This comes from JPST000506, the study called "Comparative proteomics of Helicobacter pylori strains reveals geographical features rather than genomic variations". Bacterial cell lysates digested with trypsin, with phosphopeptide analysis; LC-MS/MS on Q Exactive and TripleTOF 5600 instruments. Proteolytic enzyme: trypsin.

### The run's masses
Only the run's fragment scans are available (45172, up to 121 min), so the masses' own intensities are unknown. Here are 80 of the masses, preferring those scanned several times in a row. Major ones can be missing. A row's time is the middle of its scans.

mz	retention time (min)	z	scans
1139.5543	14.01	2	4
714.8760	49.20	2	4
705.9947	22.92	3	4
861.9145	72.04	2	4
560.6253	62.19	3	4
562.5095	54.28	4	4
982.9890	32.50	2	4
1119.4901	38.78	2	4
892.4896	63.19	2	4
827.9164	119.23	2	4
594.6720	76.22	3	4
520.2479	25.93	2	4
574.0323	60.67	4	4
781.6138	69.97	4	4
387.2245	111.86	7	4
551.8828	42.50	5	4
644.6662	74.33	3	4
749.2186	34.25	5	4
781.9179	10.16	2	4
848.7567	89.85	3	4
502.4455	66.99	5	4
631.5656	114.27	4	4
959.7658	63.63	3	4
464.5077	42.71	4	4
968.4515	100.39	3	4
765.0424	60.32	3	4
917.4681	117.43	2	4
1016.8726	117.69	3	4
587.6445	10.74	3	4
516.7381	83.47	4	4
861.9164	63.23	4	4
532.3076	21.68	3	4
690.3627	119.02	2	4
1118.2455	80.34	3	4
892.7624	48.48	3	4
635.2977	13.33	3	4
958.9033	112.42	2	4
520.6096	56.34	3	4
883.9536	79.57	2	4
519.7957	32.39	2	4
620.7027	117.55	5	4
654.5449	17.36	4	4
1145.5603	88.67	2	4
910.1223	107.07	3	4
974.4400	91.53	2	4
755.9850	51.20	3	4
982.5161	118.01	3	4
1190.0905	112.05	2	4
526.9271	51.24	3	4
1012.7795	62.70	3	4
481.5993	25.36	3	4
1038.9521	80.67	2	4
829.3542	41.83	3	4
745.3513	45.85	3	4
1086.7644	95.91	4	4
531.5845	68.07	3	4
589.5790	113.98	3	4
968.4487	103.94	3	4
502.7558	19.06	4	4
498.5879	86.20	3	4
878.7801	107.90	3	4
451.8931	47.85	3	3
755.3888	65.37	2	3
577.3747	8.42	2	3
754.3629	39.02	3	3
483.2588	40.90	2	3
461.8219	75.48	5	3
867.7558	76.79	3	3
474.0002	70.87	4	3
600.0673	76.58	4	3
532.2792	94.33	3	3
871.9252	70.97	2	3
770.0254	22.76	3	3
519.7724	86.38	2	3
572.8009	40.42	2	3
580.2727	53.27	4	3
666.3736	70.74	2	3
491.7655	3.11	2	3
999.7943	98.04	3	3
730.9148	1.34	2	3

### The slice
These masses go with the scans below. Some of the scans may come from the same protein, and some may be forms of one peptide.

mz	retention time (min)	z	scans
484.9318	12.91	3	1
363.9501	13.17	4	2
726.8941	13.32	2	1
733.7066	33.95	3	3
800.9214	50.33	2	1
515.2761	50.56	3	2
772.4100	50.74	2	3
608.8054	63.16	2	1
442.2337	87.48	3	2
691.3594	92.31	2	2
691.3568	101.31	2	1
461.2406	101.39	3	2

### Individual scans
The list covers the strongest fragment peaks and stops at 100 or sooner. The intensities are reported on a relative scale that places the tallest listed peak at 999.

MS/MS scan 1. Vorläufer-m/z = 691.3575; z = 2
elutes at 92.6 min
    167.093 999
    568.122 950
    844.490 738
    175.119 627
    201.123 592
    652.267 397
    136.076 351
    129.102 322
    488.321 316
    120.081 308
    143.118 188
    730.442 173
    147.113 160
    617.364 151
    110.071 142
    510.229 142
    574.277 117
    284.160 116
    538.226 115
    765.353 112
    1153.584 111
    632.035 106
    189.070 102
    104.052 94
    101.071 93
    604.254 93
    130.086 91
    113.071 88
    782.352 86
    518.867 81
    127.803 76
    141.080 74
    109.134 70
Fragment annotation: 844.490 -> y7, 175.119 -> y1, 201.123 -> a2, 652.267 -> b5, 488.321 -> y4, 730.442 -> y6, 617.364 -> y5, 110.071 -> immonium H, 510.229 -> a4, 538.226 -> b4, 765.353 -> b6, 1153.584 -> y9
What it could be:
#1 DIDH[Carbamidomethyl]NIESIIR | possible, 45%
#2 [Carbamidomethyl]-DIDHNIESIIR | unlikely, 15%
#3 DID[Carbamidomethyl]HNIESIIR | unlikely, 15%
Localization is not certain.

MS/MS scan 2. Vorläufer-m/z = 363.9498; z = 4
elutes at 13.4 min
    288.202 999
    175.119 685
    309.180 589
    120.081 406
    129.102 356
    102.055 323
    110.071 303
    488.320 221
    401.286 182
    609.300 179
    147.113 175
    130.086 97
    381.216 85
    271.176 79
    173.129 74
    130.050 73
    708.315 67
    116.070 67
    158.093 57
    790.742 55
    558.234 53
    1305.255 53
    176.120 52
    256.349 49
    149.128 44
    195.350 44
Fragment annotation: 288.202 -> y2, 175.119 -> y1, 309.180 -> y5++, 102.055 -> immonium E, 110.071 -> immonium H, 488.320 -> y4, 401.286 -> y3, 609.300 -> b5, 271.176 -> y2-NH3, 158.093 -> y1-NH3
What it could be:
#1 KDIDHNIESIIR | confident, 99%

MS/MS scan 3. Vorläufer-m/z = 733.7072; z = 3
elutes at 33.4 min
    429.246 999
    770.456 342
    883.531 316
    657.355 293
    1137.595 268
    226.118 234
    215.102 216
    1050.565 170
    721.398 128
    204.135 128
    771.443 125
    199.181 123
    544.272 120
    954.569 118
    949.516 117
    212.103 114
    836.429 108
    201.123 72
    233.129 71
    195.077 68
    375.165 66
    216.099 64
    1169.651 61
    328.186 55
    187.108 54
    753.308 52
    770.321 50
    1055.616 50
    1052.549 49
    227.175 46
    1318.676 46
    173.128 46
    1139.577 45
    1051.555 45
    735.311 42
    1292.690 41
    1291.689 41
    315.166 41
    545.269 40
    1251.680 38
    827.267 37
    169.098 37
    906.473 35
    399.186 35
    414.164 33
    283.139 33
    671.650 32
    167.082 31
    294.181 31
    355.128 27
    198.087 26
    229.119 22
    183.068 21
Fragment annotation: 429.246 -> y4, 770.456 -> y7, 883.531 -> y8, 657.355 -> y6, 226.118 -> int PQ, 204.135 -> y2, 199.181 -> int II-CO, 544.272 -> y5, 954.569 -> y9, 212.103 -> b2, 201.123 -> int ID-CO, 195.077 -> b2-NH3, 375.165 -> int NPY, 216.099 -> int NT, 1169.651 -> y11, 187.108 -> y2-NH3, 753.308 -> b7-NH3, 1055.616 -> y10, 227.175 -> int II, 315.166 -> y3-NH3, 414.164 -> b4, 283.139 -> int PQG, 198.087 -> int NT-H2O, 229.119 -> int ID
What it could be:
#1 NPDSNKNPYNTAIIIDPQGK | confident, 99%

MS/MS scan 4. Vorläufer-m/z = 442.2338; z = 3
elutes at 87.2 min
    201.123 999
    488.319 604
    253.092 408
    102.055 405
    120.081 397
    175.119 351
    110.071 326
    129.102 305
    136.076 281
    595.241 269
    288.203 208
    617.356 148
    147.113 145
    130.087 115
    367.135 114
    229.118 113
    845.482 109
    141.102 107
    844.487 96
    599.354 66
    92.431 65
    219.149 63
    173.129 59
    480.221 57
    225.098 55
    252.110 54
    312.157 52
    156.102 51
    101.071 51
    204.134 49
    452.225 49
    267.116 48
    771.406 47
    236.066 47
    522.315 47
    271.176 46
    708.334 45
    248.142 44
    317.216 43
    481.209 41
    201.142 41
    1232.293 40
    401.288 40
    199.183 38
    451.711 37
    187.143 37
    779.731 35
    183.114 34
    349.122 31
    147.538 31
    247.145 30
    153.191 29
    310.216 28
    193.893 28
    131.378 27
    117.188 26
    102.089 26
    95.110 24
Compared with scan 2, this peptide measures about 128.09 Da lighter. Shared peaks include that scan's y1, y2, y3 and y4. Shifted by that mass: that scan's b5 to 481.209 (b4 here).
Fragment annotation: 201.123 -> a2, 488.319 -> y4, 253.092 -> int DH, 102.055 -> immonium E, 175.119 -> y1, 110.071 -> immonium H, 595.241 -> b5, 288.203 -> y2, 617.356 -> y5, 367.135 -> int DHN, 229.118 -> b2, 844.487 -> y7, 599.354 -> y5-H2O, 480.221 -> int IDHN, 225.098 -> int DH-CO, 252.110 -> int HN, 271.176 -> y2-NH3, 708.334 -> b6, 481.209 -> b4, 401.288 -> y3
What it could be:
#1 DIDHNIESIIR | confident, 99%

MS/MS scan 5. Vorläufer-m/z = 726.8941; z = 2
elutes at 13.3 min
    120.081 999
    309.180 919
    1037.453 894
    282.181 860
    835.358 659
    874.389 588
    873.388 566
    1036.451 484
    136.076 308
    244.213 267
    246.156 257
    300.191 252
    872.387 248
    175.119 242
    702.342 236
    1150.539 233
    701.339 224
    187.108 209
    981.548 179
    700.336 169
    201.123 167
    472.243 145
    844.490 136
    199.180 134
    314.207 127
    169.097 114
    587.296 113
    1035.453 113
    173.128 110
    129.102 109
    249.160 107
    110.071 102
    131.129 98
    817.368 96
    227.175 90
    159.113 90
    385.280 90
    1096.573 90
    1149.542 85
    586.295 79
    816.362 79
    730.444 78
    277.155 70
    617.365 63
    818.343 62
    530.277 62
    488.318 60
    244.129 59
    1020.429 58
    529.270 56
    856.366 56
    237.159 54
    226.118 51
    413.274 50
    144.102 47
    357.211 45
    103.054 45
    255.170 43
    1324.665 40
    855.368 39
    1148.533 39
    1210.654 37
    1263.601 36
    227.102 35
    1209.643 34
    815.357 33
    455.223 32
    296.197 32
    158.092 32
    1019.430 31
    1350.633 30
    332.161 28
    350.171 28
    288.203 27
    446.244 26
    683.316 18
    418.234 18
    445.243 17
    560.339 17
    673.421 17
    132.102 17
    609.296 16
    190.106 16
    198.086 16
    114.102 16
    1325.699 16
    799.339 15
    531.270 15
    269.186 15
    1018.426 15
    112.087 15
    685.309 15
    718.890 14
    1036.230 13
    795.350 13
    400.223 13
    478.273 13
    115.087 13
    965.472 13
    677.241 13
Same neutral mass as scan 2, at another charge and at about the same time. Shared peaks include that scan's b5, y1, y2 and y4.
Fragment annotation: 175.119 -> y1, 981.548 -> y8, 472.243 -> b4, 844.490 -> y7, 110.071 -> immonium H, 1096.573 -> y9, 730.444 -> y6, 617.365 -> y5, 488.318 -> y4, 244.129 -> b2, 226.118 -> b2-H2O, 357.211 -> b3, 1210.654 -> y10 isotope, 227.102 -> b2-NH3, 1209.643 -> y10, 158.092 -> y1-NH3, 288.203 -> y2, 609.296 -> b5, 112.087 -> immonium R-NH3, 965.472 -> b8
What it could be:
#1 KDIDHNIESIIR | probable, 90%

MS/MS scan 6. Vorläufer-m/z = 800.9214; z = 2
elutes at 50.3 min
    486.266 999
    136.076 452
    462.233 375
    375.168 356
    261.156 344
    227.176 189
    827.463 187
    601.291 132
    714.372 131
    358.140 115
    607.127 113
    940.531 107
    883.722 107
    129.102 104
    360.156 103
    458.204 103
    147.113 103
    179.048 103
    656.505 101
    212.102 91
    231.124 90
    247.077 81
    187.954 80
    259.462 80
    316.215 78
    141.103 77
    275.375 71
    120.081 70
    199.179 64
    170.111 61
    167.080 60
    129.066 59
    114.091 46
Fragment annotation: -
What it could be: no confident match

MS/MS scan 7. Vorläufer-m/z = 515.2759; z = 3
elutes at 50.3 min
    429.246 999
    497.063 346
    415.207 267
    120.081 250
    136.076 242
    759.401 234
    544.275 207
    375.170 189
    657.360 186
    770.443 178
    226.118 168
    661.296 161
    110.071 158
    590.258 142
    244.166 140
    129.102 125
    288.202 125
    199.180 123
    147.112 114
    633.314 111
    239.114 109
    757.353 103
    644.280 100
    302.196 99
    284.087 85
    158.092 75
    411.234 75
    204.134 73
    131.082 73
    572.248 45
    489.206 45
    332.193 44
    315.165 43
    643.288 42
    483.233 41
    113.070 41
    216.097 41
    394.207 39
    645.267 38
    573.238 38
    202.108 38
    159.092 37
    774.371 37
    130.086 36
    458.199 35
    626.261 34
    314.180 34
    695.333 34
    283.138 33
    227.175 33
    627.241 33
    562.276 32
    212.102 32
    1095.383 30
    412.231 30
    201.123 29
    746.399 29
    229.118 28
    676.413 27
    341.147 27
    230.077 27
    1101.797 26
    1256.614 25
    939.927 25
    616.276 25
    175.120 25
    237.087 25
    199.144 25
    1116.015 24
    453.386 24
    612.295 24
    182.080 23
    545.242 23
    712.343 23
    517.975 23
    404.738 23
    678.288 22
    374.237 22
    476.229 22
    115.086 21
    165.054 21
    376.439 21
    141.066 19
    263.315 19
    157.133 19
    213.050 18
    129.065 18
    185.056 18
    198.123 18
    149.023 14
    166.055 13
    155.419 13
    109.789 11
Against scan 3, the neutral mass is about 655.29 Da lighter. The peaks in common include scan 3's b2, y2, y4, y5, y6 and y7.
Fragment annotation: 429.246 -> y4, 136.076 -> immonium Y, 544.275 -> y5, 375.170 -> b3, 657.360 -> y6, 770.443 -> y7, 226.118 -> int PQ, 661.296 -> b6, 590.258 -> b5, 129.102 -> y1-H2O, 199.180 -> int II-CO, 147.112 -> y1, 757.353 -> b7-NH3, 644.280 -> b6-NH3, 411.234 -> y4-H2O, 204.134 -> y2, 572.248 -> b5-H2O, 489.206 -> b4, 332.193 -> y3, 315.165 -> y3-NH3, 643.288 -> b6-H2O, 216.097 -> int NT, 573.238 -> b5-NH3, 774.371 -> b7, 130.086 -> y1-NH3, 314.180 -> y3-H2O, 283.138 -> int PQG, 227.175 -> int II, 212.102 -> b2, 201.123 -> int ID-CO, 229.118 -> int ID, 341.147 -> int DPQ, 198.123 -> int PQ-CO
What it could be:
#1 NPYNTAIIIDPQGK | confident, 99%

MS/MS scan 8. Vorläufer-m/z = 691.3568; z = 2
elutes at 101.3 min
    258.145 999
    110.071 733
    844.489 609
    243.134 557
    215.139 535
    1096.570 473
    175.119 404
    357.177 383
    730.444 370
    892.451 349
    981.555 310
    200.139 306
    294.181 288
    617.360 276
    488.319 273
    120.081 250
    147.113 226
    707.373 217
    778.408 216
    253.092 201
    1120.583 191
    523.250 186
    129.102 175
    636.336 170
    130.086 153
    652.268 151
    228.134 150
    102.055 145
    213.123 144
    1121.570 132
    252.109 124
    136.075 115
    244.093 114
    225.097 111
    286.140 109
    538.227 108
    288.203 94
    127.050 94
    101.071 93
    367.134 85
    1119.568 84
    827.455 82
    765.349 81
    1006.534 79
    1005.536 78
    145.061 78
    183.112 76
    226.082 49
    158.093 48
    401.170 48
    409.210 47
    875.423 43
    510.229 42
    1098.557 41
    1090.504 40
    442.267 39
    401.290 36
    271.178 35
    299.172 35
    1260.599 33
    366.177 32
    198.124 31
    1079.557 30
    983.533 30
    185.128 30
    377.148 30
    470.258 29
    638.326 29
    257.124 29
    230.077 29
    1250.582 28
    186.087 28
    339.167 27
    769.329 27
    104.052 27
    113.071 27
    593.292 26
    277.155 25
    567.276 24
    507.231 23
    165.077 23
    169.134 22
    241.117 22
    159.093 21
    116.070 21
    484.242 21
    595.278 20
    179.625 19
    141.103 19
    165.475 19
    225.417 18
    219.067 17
Relative to scan 4, the neutral mass is about 57.02 Da heavier. Shared peaks include that scan's y1, y2, y3, y4, y5 and y7. Shifted by that mass: that scan's b2 to 286.140, b4 to 538.227, b5 to 652.268, b6 to 765.349.
Fragment annotation: 258.145 -> a2, 110.071 -> immonium H, 844.489 -> y7, 243.134 -> int IE, 215.139 -> int IE-CO, 1096.570 -> y9, 175.119 -> y1, 357.177 -> int NIE, 730.444 -> y6, 981.555 -> y8, 200.139 -> int NI-CO, 617.360 -> y5, 488.319 -> y4, 253.092 -> int DH, 652.268 -> b5, 228.134 -> int NI, 102.055 -> immonium E, 252.109 -> int HN, 225.097 -> int DH-CO, 286.140 -> b2, 538.227 -> b4, 288.203 -> y2, 367.134 -> int DHN, 827.455 -> y7-NH3, 765.349 -> b6, 145.061 -> a1, 158.093 -> y1-NH3, 401.170 -> b3, 510.229 -> a4, 401.290 -> y3, 271.178 -> y2-NH3, 366.177 -> int IDH, 1079.557 -> y9-NH3, 339.167 -> int NIE-H2O
What it could be:
#1 [Carbamidomethyl]-DIDHNIESIIR | possible, 50%
#2 D[Carbamidomethyl]IDHNIESIIR | unlikely, 15%
Localization is not certain.

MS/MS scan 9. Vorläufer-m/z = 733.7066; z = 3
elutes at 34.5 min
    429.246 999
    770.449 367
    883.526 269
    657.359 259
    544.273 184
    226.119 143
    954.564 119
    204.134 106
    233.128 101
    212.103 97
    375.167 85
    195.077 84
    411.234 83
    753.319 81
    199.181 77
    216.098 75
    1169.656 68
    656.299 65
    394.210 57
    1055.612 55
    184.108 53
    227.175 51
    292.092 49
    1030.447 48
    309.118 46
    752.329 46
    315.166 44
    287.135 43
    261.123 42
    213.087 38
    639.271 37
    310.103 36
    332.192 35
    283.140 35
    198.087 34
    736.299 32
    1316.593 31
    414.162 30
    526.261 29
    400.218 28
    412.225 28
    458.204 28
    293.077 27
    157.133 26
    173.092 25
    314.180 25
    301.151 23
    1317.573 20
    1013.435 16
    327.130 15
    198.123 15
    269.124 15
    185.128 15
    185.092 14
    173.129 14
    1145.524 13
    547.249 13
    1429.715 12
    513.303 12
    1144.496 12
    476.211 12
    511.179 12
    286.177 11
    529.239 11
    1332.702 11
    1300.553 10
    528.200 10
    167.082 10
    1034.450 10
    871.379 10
The same precursor as scan 3. Recurring here: that scan's y4, y5, y6, y7, y8, y9, y10 and y11.
Fragment annotation: 429.246 -> y4, 770.449 -> y7, 883.526 -> y8, 657.359 -> y6, 544.273 -> y5, 226.119 -> int PQ, 954.564 -> y9, 204.134 -> y2, 233.128 -> int PY-CO, 212.103 -> b2, 375.167 -> int NPY, 195.077 -> b2-NH3, 411.234 -> y4-H2O, 753.319 -> b7-NH3, 199.181 -> int II-CO, 216.098 -> int NT, 1169.656 -> y11, 656.299 -> b6, 1055.612 -> y10, 184.108 -> a2, 227.175 -> int II, 1030.447 -> b9, 309.118 -> b3-H2O, 752.329 -> b7-H2O, 315.166 -> y3-NH3, 287.135 -> int NTA, 261.123 -> int PY, 213.087 -> int PD, 639.271 -> b6-NH3, 310.103 -> b3-NH3, 332.192 -> y3, 283.140 -> int PQG, 198.087 -> int NT-H2O, 1316.593 -> b12, 414.162 -> b4, 526.261 -> y5-H2O, 400.218 -> int NTAI, 412.225 -> y4-NH3, 157.133 -> int AI-CO, 173.092 -> int TA, 314.180 -> y3-H2O, 1013.435 -> b9-NH3, 327.130 -> b3, 198.123 -> int PQ-CO, 269.124 -> int NTA-H2O, 185.128 -> int AI, 185.092 -> int PD-CO, 547.249 -> int PYNTA, 1144.496 -> b10, 476.211 -> int PYNT, 511.179 -> b5-NH3, 286.177 -> int TAI, 1332.702 -> y12, 528.200 -> b5
What it could be:
#1 NPDSNKNPYNTAIIIDPQGK | confident, 99%

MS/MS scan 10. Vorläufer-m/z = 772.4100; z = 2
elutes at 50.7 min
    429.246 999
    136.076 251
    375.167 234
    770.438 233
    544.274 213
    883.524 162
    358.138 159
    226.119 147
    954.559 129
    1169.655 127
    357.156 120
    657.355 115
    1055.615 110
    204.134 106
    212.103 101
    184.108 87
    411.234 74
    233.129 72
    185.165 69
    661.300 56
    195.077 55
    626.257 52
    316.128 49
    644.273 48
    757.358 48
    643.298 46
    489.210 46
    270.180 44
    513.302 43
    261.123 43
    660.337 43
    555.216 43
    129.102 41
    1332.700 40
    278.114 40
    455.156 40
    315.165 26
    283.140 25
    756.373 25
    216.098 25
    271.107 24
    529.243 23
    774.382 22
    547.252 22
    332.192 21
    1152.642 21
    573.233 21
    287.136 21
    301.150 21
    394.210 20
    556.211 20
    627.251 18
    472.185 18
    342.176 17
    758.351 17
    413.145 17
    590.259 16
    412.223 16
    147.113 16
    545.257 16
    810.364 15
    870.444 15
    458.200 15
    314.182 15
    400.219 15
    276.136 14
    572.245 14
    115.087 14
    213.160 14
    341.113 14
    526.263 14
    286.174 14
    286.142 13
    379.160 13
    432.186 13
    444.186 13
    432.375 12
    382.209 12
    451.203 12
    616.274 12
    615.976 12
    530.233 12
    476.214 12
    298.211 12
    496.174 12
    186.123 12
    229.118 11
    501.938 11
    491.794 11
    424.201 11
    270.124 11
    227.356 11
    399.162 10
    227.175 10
Same neutral mass as scan 7, at another charge and at about the same time. The peaks in common include scan 7's b7, y1, y2, y3, y4, y5, y6 and y7.
Fragment annotation: 429.246 -> y4, 136.076 -> immonium Y, 375.167 -> b3, 770.438 -> y7, 544.274 -> y5, 883.524 -> y8, 358.138 -> b3-NH3, 226.119 -> int PQ, 954.559 -> y9, 1169.655 -> y11, 357.156 -> b3-H2O, 657.355 -> y6, 1055.615 -> y10, 204.134 -> y2, 212.103 -> b2, 184.108 -> a2, 411.234 -> y4-H2O, 233.129 -> int PY-CO, 661.300 -> b6, 195.077 -> b2-NH3, 644.273 -> b6-NH3, 757.358 -> b7-NH3, 489.210 -> b4, 261.123 -> int PY, 660.337 -> int PYNTAI, 129.102 -> y1-H2O, 278.114 -> int YN, 315.165 -> y3-NH3, 283.140 -> int PQG, 756.373 -> b7-H2O, 216.098 -> int NT, 774.382 -> b7, 547.252 -> int PYNTA, 332.192 -> y3, 573.233 -> b5-NH3, 287.136 -> int NTA, 472.185 -> b4-NH3, 590.259 -> b5, 412.223 -> y4-NH3, 147.113 -> y1, 870.444 -> b8-NH3, 314.182 -> y3-H2O, 400.219 -> int NTAI, 572.245 -> b5-H2O, 526.263 -> y5-H2O, 286.174 -> int TAI, 379.160 -> int YNT, 476.214 -> int PYNT, 298.211 -> int AII, 186.123 -> y2-H2O, 229.118 -> int ID, 227.175 -> int II
What it could be:
#1 NPYNTAIIIDPQGK | confident, 99%

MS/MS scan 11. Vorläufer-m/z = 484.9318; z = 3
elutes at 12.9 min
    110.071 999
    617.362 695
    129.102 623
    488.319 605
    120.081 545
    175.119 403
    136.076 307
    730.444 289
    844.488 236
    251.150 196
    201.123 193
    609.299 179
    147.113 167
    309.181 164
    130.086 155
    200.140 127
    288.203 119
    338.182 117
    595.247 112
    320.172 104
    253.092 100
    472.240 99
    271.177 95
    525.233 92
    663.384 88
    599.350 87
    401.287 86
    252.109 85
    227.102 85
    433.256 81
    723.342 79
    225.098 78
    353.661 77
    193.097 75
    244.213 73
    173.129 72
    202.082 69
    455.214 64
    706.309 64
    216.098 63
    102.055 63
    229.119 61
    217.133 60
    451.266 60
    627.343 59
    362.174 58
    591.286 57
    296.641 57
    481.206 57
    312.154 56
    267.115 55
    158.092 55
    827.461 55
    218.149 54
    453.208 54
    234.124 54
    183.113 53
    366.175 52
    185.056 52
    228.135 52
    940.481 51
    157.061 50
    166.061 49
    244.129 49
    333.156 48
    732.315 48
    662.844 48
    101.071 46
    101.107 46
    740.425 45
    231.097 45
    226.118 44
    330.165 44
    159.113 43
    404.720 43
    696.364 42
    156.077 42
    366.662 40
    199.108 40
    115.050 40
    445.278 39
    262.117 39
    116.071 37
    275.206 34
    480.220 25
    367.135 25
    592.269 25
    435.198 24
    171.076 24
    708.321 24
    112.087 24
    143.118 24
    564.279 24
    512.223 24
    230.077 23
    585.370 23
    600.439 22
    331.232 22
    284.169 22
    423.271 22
The same neutral mass as scan 5, at another charge and at about the same time. Recurring here: scan 5's b4, b5, y1, y2, y4, y5, y6 and y7.
Fragment annotation: 110.071 -> immonium H, 617.362 -> y5, 488.319 -> y4, 175.119 -> y1, 730.444 -> y6, 844.488 -> y7, 201.123 -> int SI, 609.299 -> b5, 309.181 -> y5++, 200.140 -> int NI-CO, 288.203 -> y2, 253.092 -> int DH, 472.240 -> b4, 271.177 -> y2-NH3, 599.350 -> y5-H2O, 401.287 -> y3, 252.109 -> int HN, 227.102 -> b2-NH3, 723.342 -> b6, 225.098 -> int DH-CO, 353.661 -> b6-NH3++, 173.129 -> int SI-CO, 455.214 -> b4-NH3, 706.309 -> b6-NH3, 102.055 -> immonium E, 229.119 -> int DI, 362.174 -> b6++, 591.286 -> b5-H2O, 296.641 -> b5-NH3++, 481.206 -> int DIDH, 312.154 -> int IES-H2O, 158.092 -> y1-NH3, 827.461 -> y7-NH3, 183.113 -> int SI-H2O, 366.175 -> int IDH, 228.135 -> int NI, 244.129 -> b2, 662.844 -> y11++, 101.107 -> a1, 226.118 -> b2-H2O, 330.165 -> int IES, 480.220 -> int IDHN, 367.135 -> int DHN, 592.269 -> b5-NH3, 112.087 -> immonium R-NH3
What it could be:
#1 KDIDHNIESIIR | confident, 99%
Likely also present: DREHGHYATPIAFNLAK/4 at m/z 485.75, with 147.113 -> y1, 218.149 -> y2, 331.232 -> y3, 445.278 -> y4, 663.384 -> y6, 732.315 -> b6

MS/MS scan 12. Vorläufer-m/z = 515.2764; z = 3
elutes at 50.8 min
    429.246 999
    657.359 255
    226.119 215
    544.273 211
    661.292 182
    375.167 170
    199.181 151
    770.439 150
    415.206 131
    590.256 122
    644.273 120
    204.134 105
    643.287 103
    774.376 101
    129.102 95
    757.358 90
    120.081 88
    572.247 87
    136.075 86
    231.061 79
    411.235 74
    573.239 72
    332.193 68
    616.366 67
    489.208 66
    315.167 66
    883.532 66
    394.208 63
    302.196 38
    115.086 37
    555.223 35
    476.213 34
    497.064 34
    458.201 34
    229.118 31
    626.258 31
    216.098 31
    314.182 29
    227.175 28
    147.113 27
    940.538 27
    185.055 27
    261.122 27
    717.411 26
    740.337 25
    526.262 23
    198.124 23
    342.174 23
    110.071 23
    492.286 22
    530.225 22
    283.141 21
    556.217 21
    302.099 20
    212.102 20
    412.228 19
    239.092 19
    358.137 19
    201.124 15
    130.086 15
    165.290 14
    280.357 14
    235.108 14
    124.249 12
The same precursor as scan 7. The peaks in common include scan 7's b7, y1, y2, y3, y4, y5, y6 and y7.
Fragment annotation: 429.246 -> y4, 657.359 -> y6, 226.119 -> int PQ, 544.273 -> y5, 661.292 -> b6, 375.167 -> b3, 199.181 -> int II-CO, 770.439 -> y7, 590.256 -> b5, 644.273 -> b6-NH3, 204.134 -> y2, 643.287 -> b6-H2O, 774.376 -> b7, 129.102 -> y1-H2O, 757.358 -> b7-NH3, 572.247 -> b5-H2O, 136.075 -> immonium Y, 411.235 -> y4-H2O, 332.193 -> y3, 489.208 -> b4, 315.167 -> y3-NH3, 883.532 -> y8, 476.213 -> int PYNT, 229.118 -> int ID, 216.098 -> int NT, 314.182 -> y3-H2O, 227.175 -> int II, 147.113 -> y1, 261.122 -> int PY, 526.262 -> y5-H2O, 198.124 -> int PQ-CO, 283.141 -> int PQG, 212.102 -> b2, 358.137 -> b3-NH3, 201.124 -> int ID-CO, 130.086 -> y1-NH3
What it could be:
#1 NPYNTAIIIDPQGK | confident, 99%

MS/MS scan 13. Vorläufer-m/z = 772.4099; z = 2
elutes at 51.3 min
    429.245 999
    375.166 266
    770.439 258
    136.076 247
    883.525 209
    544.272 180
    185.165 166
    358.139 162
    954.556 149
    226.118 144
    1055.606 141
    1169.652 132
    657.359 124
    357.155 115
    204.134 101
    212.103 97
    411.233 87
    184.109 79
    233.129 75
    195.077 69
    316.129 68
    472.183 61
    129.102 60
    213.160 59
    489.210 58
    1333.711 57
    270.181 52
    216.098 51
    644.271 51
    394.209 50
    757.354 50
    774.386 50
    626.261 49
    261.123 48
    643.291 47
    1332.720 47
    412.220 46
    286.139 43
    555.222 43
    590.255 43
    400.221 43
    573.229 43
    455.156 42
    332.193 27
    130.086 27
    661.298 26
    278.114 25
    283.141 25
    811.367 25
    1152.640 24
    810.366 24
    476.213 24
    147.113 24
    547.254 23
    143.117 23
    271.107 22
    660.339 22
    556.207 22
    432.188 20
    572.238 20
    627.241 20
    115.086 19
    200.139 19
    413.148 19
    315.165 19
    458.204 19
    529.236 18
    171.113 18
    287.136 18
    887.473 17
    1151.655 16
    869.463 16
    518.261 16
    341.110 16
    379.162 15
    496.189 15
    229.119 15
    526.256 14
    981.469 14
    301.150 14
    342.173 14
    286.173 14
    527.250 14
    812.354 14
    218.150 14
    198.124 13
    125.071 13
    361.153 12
The same precursor as scan 10. Shared peaks include that scan's y4, y5, y6, y7, y8, y9, y10 and y11.
Fragment annotation: 429.245 -> y4, 375.166 -> b3, 770.439 -> y7, 136.076 -> immonium Y, 883.525 -> y8, 544.272 -> y5, 358.139 -> b3-NH3, 954.556 -> y9, 226.118 -> int PQ, 1055.606 -> y10, 1169.652 -> y11, 657.359 -> y6, 357.155 -> b3-H2O, 204.134 -> y2, 212.103 -> b2, 411.233 -> y4-H2O, 184.109 -> a2, 233.129 -> int PY-CO, 195.077 -> b2-NH3, 472.183 -> b4-NH3, 129.102 -> y1-H2O, 489.210 -> b4, 216.098 -> int NT, 644.271 -> b6-NH3, 757.354 -> b7-NH3, 774.386 -> b7, 261.123 -> int PY, 1332.720 -> y12, 412.220 -> y4-NH3, 590.255 -> b5, 400.221 -> int NTAI, 573.229 -> b5-NH3, 332.193 -> y3, 130.086 -> y1-NH3, 661.298 -> b6, 278.114 -> int YN, 283.141 -> int PQG, 476.213 -> int PYNT, 147.113 -> y1, 547.254 -> int PYNTA, 660.339 -> int PYNTAI, 315.165 -> y3-NH3, 287.136 -> int NTA, 379.162 -> int YNT, 229.119 -> int ID, 526.256 -> y5-H2O, 527.250 -> y5-NH3, 198.124 -> int PQ-CO, 361.153 -> int YNT-H2O
What it could be:
#1 NPYNTAIIIDPQGK | confident, 99%

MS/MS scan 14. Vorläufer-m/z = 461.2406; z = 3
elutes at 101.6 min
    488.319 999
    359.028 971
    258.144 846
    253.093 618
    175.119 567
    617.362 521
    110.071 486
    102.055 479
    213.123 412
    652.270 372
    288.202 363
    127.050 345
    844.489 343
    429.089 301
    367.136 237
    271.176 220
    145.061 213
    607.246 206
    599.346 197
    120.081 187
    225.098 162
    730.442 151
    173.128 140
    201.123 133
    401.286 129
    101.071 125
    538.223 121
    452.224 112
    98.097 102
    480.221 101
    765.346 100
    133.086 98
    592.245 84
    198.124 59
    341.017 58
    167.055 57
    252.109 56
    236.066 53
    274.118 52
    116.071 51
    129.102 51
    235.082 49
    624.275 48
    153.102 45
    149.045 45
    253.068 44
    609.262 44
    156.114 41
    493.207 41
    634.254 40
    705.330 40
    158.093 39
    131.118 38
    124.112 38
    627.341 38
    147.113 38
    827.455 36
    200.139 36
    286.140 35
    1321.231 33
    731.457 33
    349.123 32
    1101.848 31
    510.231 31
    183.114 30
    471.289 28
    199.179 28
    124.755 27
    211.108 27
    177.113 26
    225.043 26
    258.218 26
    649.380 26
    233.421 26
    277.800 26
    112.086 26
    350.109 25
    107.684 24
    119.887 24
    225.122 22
Against scan 4, the neutral mass is about 57.02 Da heavier. Recurring here: scan 4's y1, y2, y3, y4, y5 and y7. Shifted by that mass: scan 4's b2 to 286.140, b4 to 538.223, b5 to 652.270, b6 to 765.346.
Fragment annotation: 488.319 -> y4, 258.144 -> a2, 253.093 -> int DH, 175.119 -> y1, 617.362 -> y5, 110.071 -> immonium H, 102.055 -> immonium E, 652.270 -> b5, 288.202 -> y2, 844.489 -> y7, 367.136 -> int DHN, 271.176 -> y2-NH3, 145.061 -> a1, 599.346 -> y5-H2O, 225.098 -> int DH-CO, 730.442 -> y6, 173.128 -> int SI-CO, 201.123 -> int SI, 401.286 -> y3, 538.223 -> b4, 480.221 -> int IDHN, 765.346 -> b6, 252.109 -> int HN, 624.275 -> a5, 634.254 -> b5-H2O, 158.093 -> y1-NH3, 827.455 -> y7-NH3, 286.140 -> b2, 510.231 -> a4, 183.114 -> int SI-H2O, 471.289 -> y4-NH3, 112.086 -> immonium R-NH3
What it could be:
#1 [Carbamidomethyl]-DIDHNIESIIR | likely, 70%

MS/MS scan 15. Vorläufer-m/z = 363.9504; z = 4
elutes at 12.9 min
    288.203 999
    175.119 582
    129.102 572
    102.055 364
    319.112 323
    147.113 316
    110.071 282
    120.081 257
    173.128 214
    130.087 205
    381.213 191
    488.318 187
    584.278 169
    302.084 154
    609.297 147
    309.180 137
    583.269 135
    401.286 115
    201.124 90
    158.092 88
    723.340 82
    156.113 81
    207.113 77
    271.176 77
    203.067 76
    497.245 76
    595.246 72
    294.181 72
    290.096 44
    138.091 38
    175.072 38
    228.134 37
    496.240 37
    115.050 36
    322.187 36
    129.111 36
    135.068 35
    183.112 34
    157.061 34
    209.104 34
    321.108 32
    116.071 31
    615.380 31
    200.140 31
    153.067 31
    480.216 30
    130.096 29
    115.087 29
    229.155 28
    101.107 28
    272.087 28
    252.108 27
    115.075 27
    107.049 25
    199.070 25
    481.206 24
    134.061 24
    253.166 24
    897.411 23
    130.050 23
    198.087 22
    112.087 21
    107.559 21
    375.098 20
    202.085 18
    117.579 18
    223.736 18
The same neutral mass as scan 11, in a different charge state and at about the same time. Recurring here: that scan's b5, b6, y1, y2, y3, y4 and y5++.
Fragment annotation: 288.203 -> y2, 175.119 -> y1, 102.055 -> immonium E, 110.071 -> immonium H, 488.318 -> y4, 609.297 -> b5, 309.180 -> y5++, 401.286 -> y3, 158.092 -> y1-NH3, 723.340 -> b6, 271.176 -> y2-NH3, 480.216 -> int IDHN, 101.107 -> a1, 481.206 -> int DIDH, 112.087 -> immonium R-NH3
What it could be:
#1 KDIDHNIESIIR | confident, 99%

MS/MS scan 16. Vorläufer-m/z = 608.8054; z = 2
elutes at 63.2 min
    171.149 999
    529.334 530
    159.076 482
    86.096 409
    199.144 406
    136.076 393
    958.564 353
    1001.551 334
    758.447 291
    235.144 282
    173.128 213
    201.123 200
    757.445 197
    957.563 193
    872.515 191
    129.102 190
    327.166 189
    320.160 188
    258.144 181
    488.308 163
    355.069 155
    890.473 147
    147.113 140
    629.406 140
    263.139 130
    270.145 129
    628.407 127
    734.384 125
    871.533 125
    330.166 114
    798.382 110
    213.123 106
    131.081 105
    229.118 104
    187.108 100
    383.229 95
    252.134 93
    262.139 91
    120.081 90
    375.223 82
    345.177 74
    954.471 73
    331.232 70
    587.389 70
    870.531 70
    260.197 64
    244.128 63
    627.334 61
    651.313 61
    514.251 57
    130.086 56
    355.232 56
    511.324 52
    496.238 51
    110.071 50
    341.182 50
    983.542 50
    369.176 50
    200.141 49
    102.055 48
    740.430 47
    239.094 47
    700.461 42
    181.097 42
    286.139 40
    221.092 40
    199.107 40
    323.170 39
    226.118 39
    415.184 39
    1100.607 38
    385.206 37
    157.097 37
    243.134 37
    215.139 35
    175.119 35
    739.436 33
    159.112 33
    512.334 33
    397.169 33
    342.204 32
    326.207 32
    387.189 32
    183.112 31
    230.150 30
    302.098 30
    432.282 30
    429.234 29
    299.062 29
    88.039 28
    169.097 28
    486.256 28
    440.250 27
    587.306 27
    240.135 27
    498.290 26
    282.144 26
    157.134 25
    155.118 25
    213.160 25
Fragment annotation: 86.096 -> immonium L/I, 136.076 -> immonium Y, 235.144 -> a2, 320.160 -> b3, 890.473 -> y8-CH4SO, 263.139 -> b2, 734.384 -> y6-CH4SO, 798.382 -> y6, 120.081 -> immonium F, 954.471 -> y8, 651.313 -> y5, 102.055 -> immonium E, 175.119 -> y1
What it could be:
#1 VYGVFSIM[Oxidation]ER | confident, 98%
Likely also present: TGVSIEVPTALK/2 at m/z 607.85, with 147.113 -> y1, 159.076 -> b2, 258.144 -> b3, 260.197 -> y2, 331.232 -> y3, 345.177 -> b4, 432.282 -> y4, 529.334 -> y5, 587.306 -> b6, 628.407 -> y6, 757.445 -> y7, 870.531 -> y8, 957.563 -> y9

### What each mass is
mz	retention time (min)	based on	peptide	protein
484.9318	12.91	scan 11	KDIDHNIESIIR	amiF
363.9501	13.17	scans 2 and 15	KDIDHNIESIIR	amiF
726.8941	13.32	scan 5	KDIDHNIESIIR	amiF
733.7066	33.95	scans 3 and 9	NPDSNKNPYNTAIIIDPQGK	a variant or close relative of amiF
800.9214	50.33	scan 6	unknown	-
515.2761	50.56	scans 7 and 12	NPYNTAIIIDPQGK	a variant or close relative of amiF
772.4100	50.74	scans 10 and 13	NPYNTAIIIDPQGK	a variant or close relative of amiF
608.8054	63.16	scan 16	VYGVFSIM[Oxidation]ER	amiF
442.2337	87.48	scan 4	DIDHNIESIIR	amiF
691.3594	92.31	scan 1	DIDH[Carbamidomethyl]NIESIIR (only a guess)	amiF, if the peptide is right
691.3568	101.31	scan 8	[Carbamidomethyl]-DIDHNIESIIR (uncertain)	amiF, if the peptide is right
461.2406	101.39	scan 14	[Carbamidomethyl]-DIDHNIESIIR (uncertain)	amiF, if the peptide is right

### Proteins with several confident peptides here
- Scans 2, 3, 4, 5, 7, 9, 10, 11, 12, 13, 15 and 16: 5 peptides of Formamidase (amiF, O25836) or of its close relatives. Scans 1, 8 and 14 may belong here too.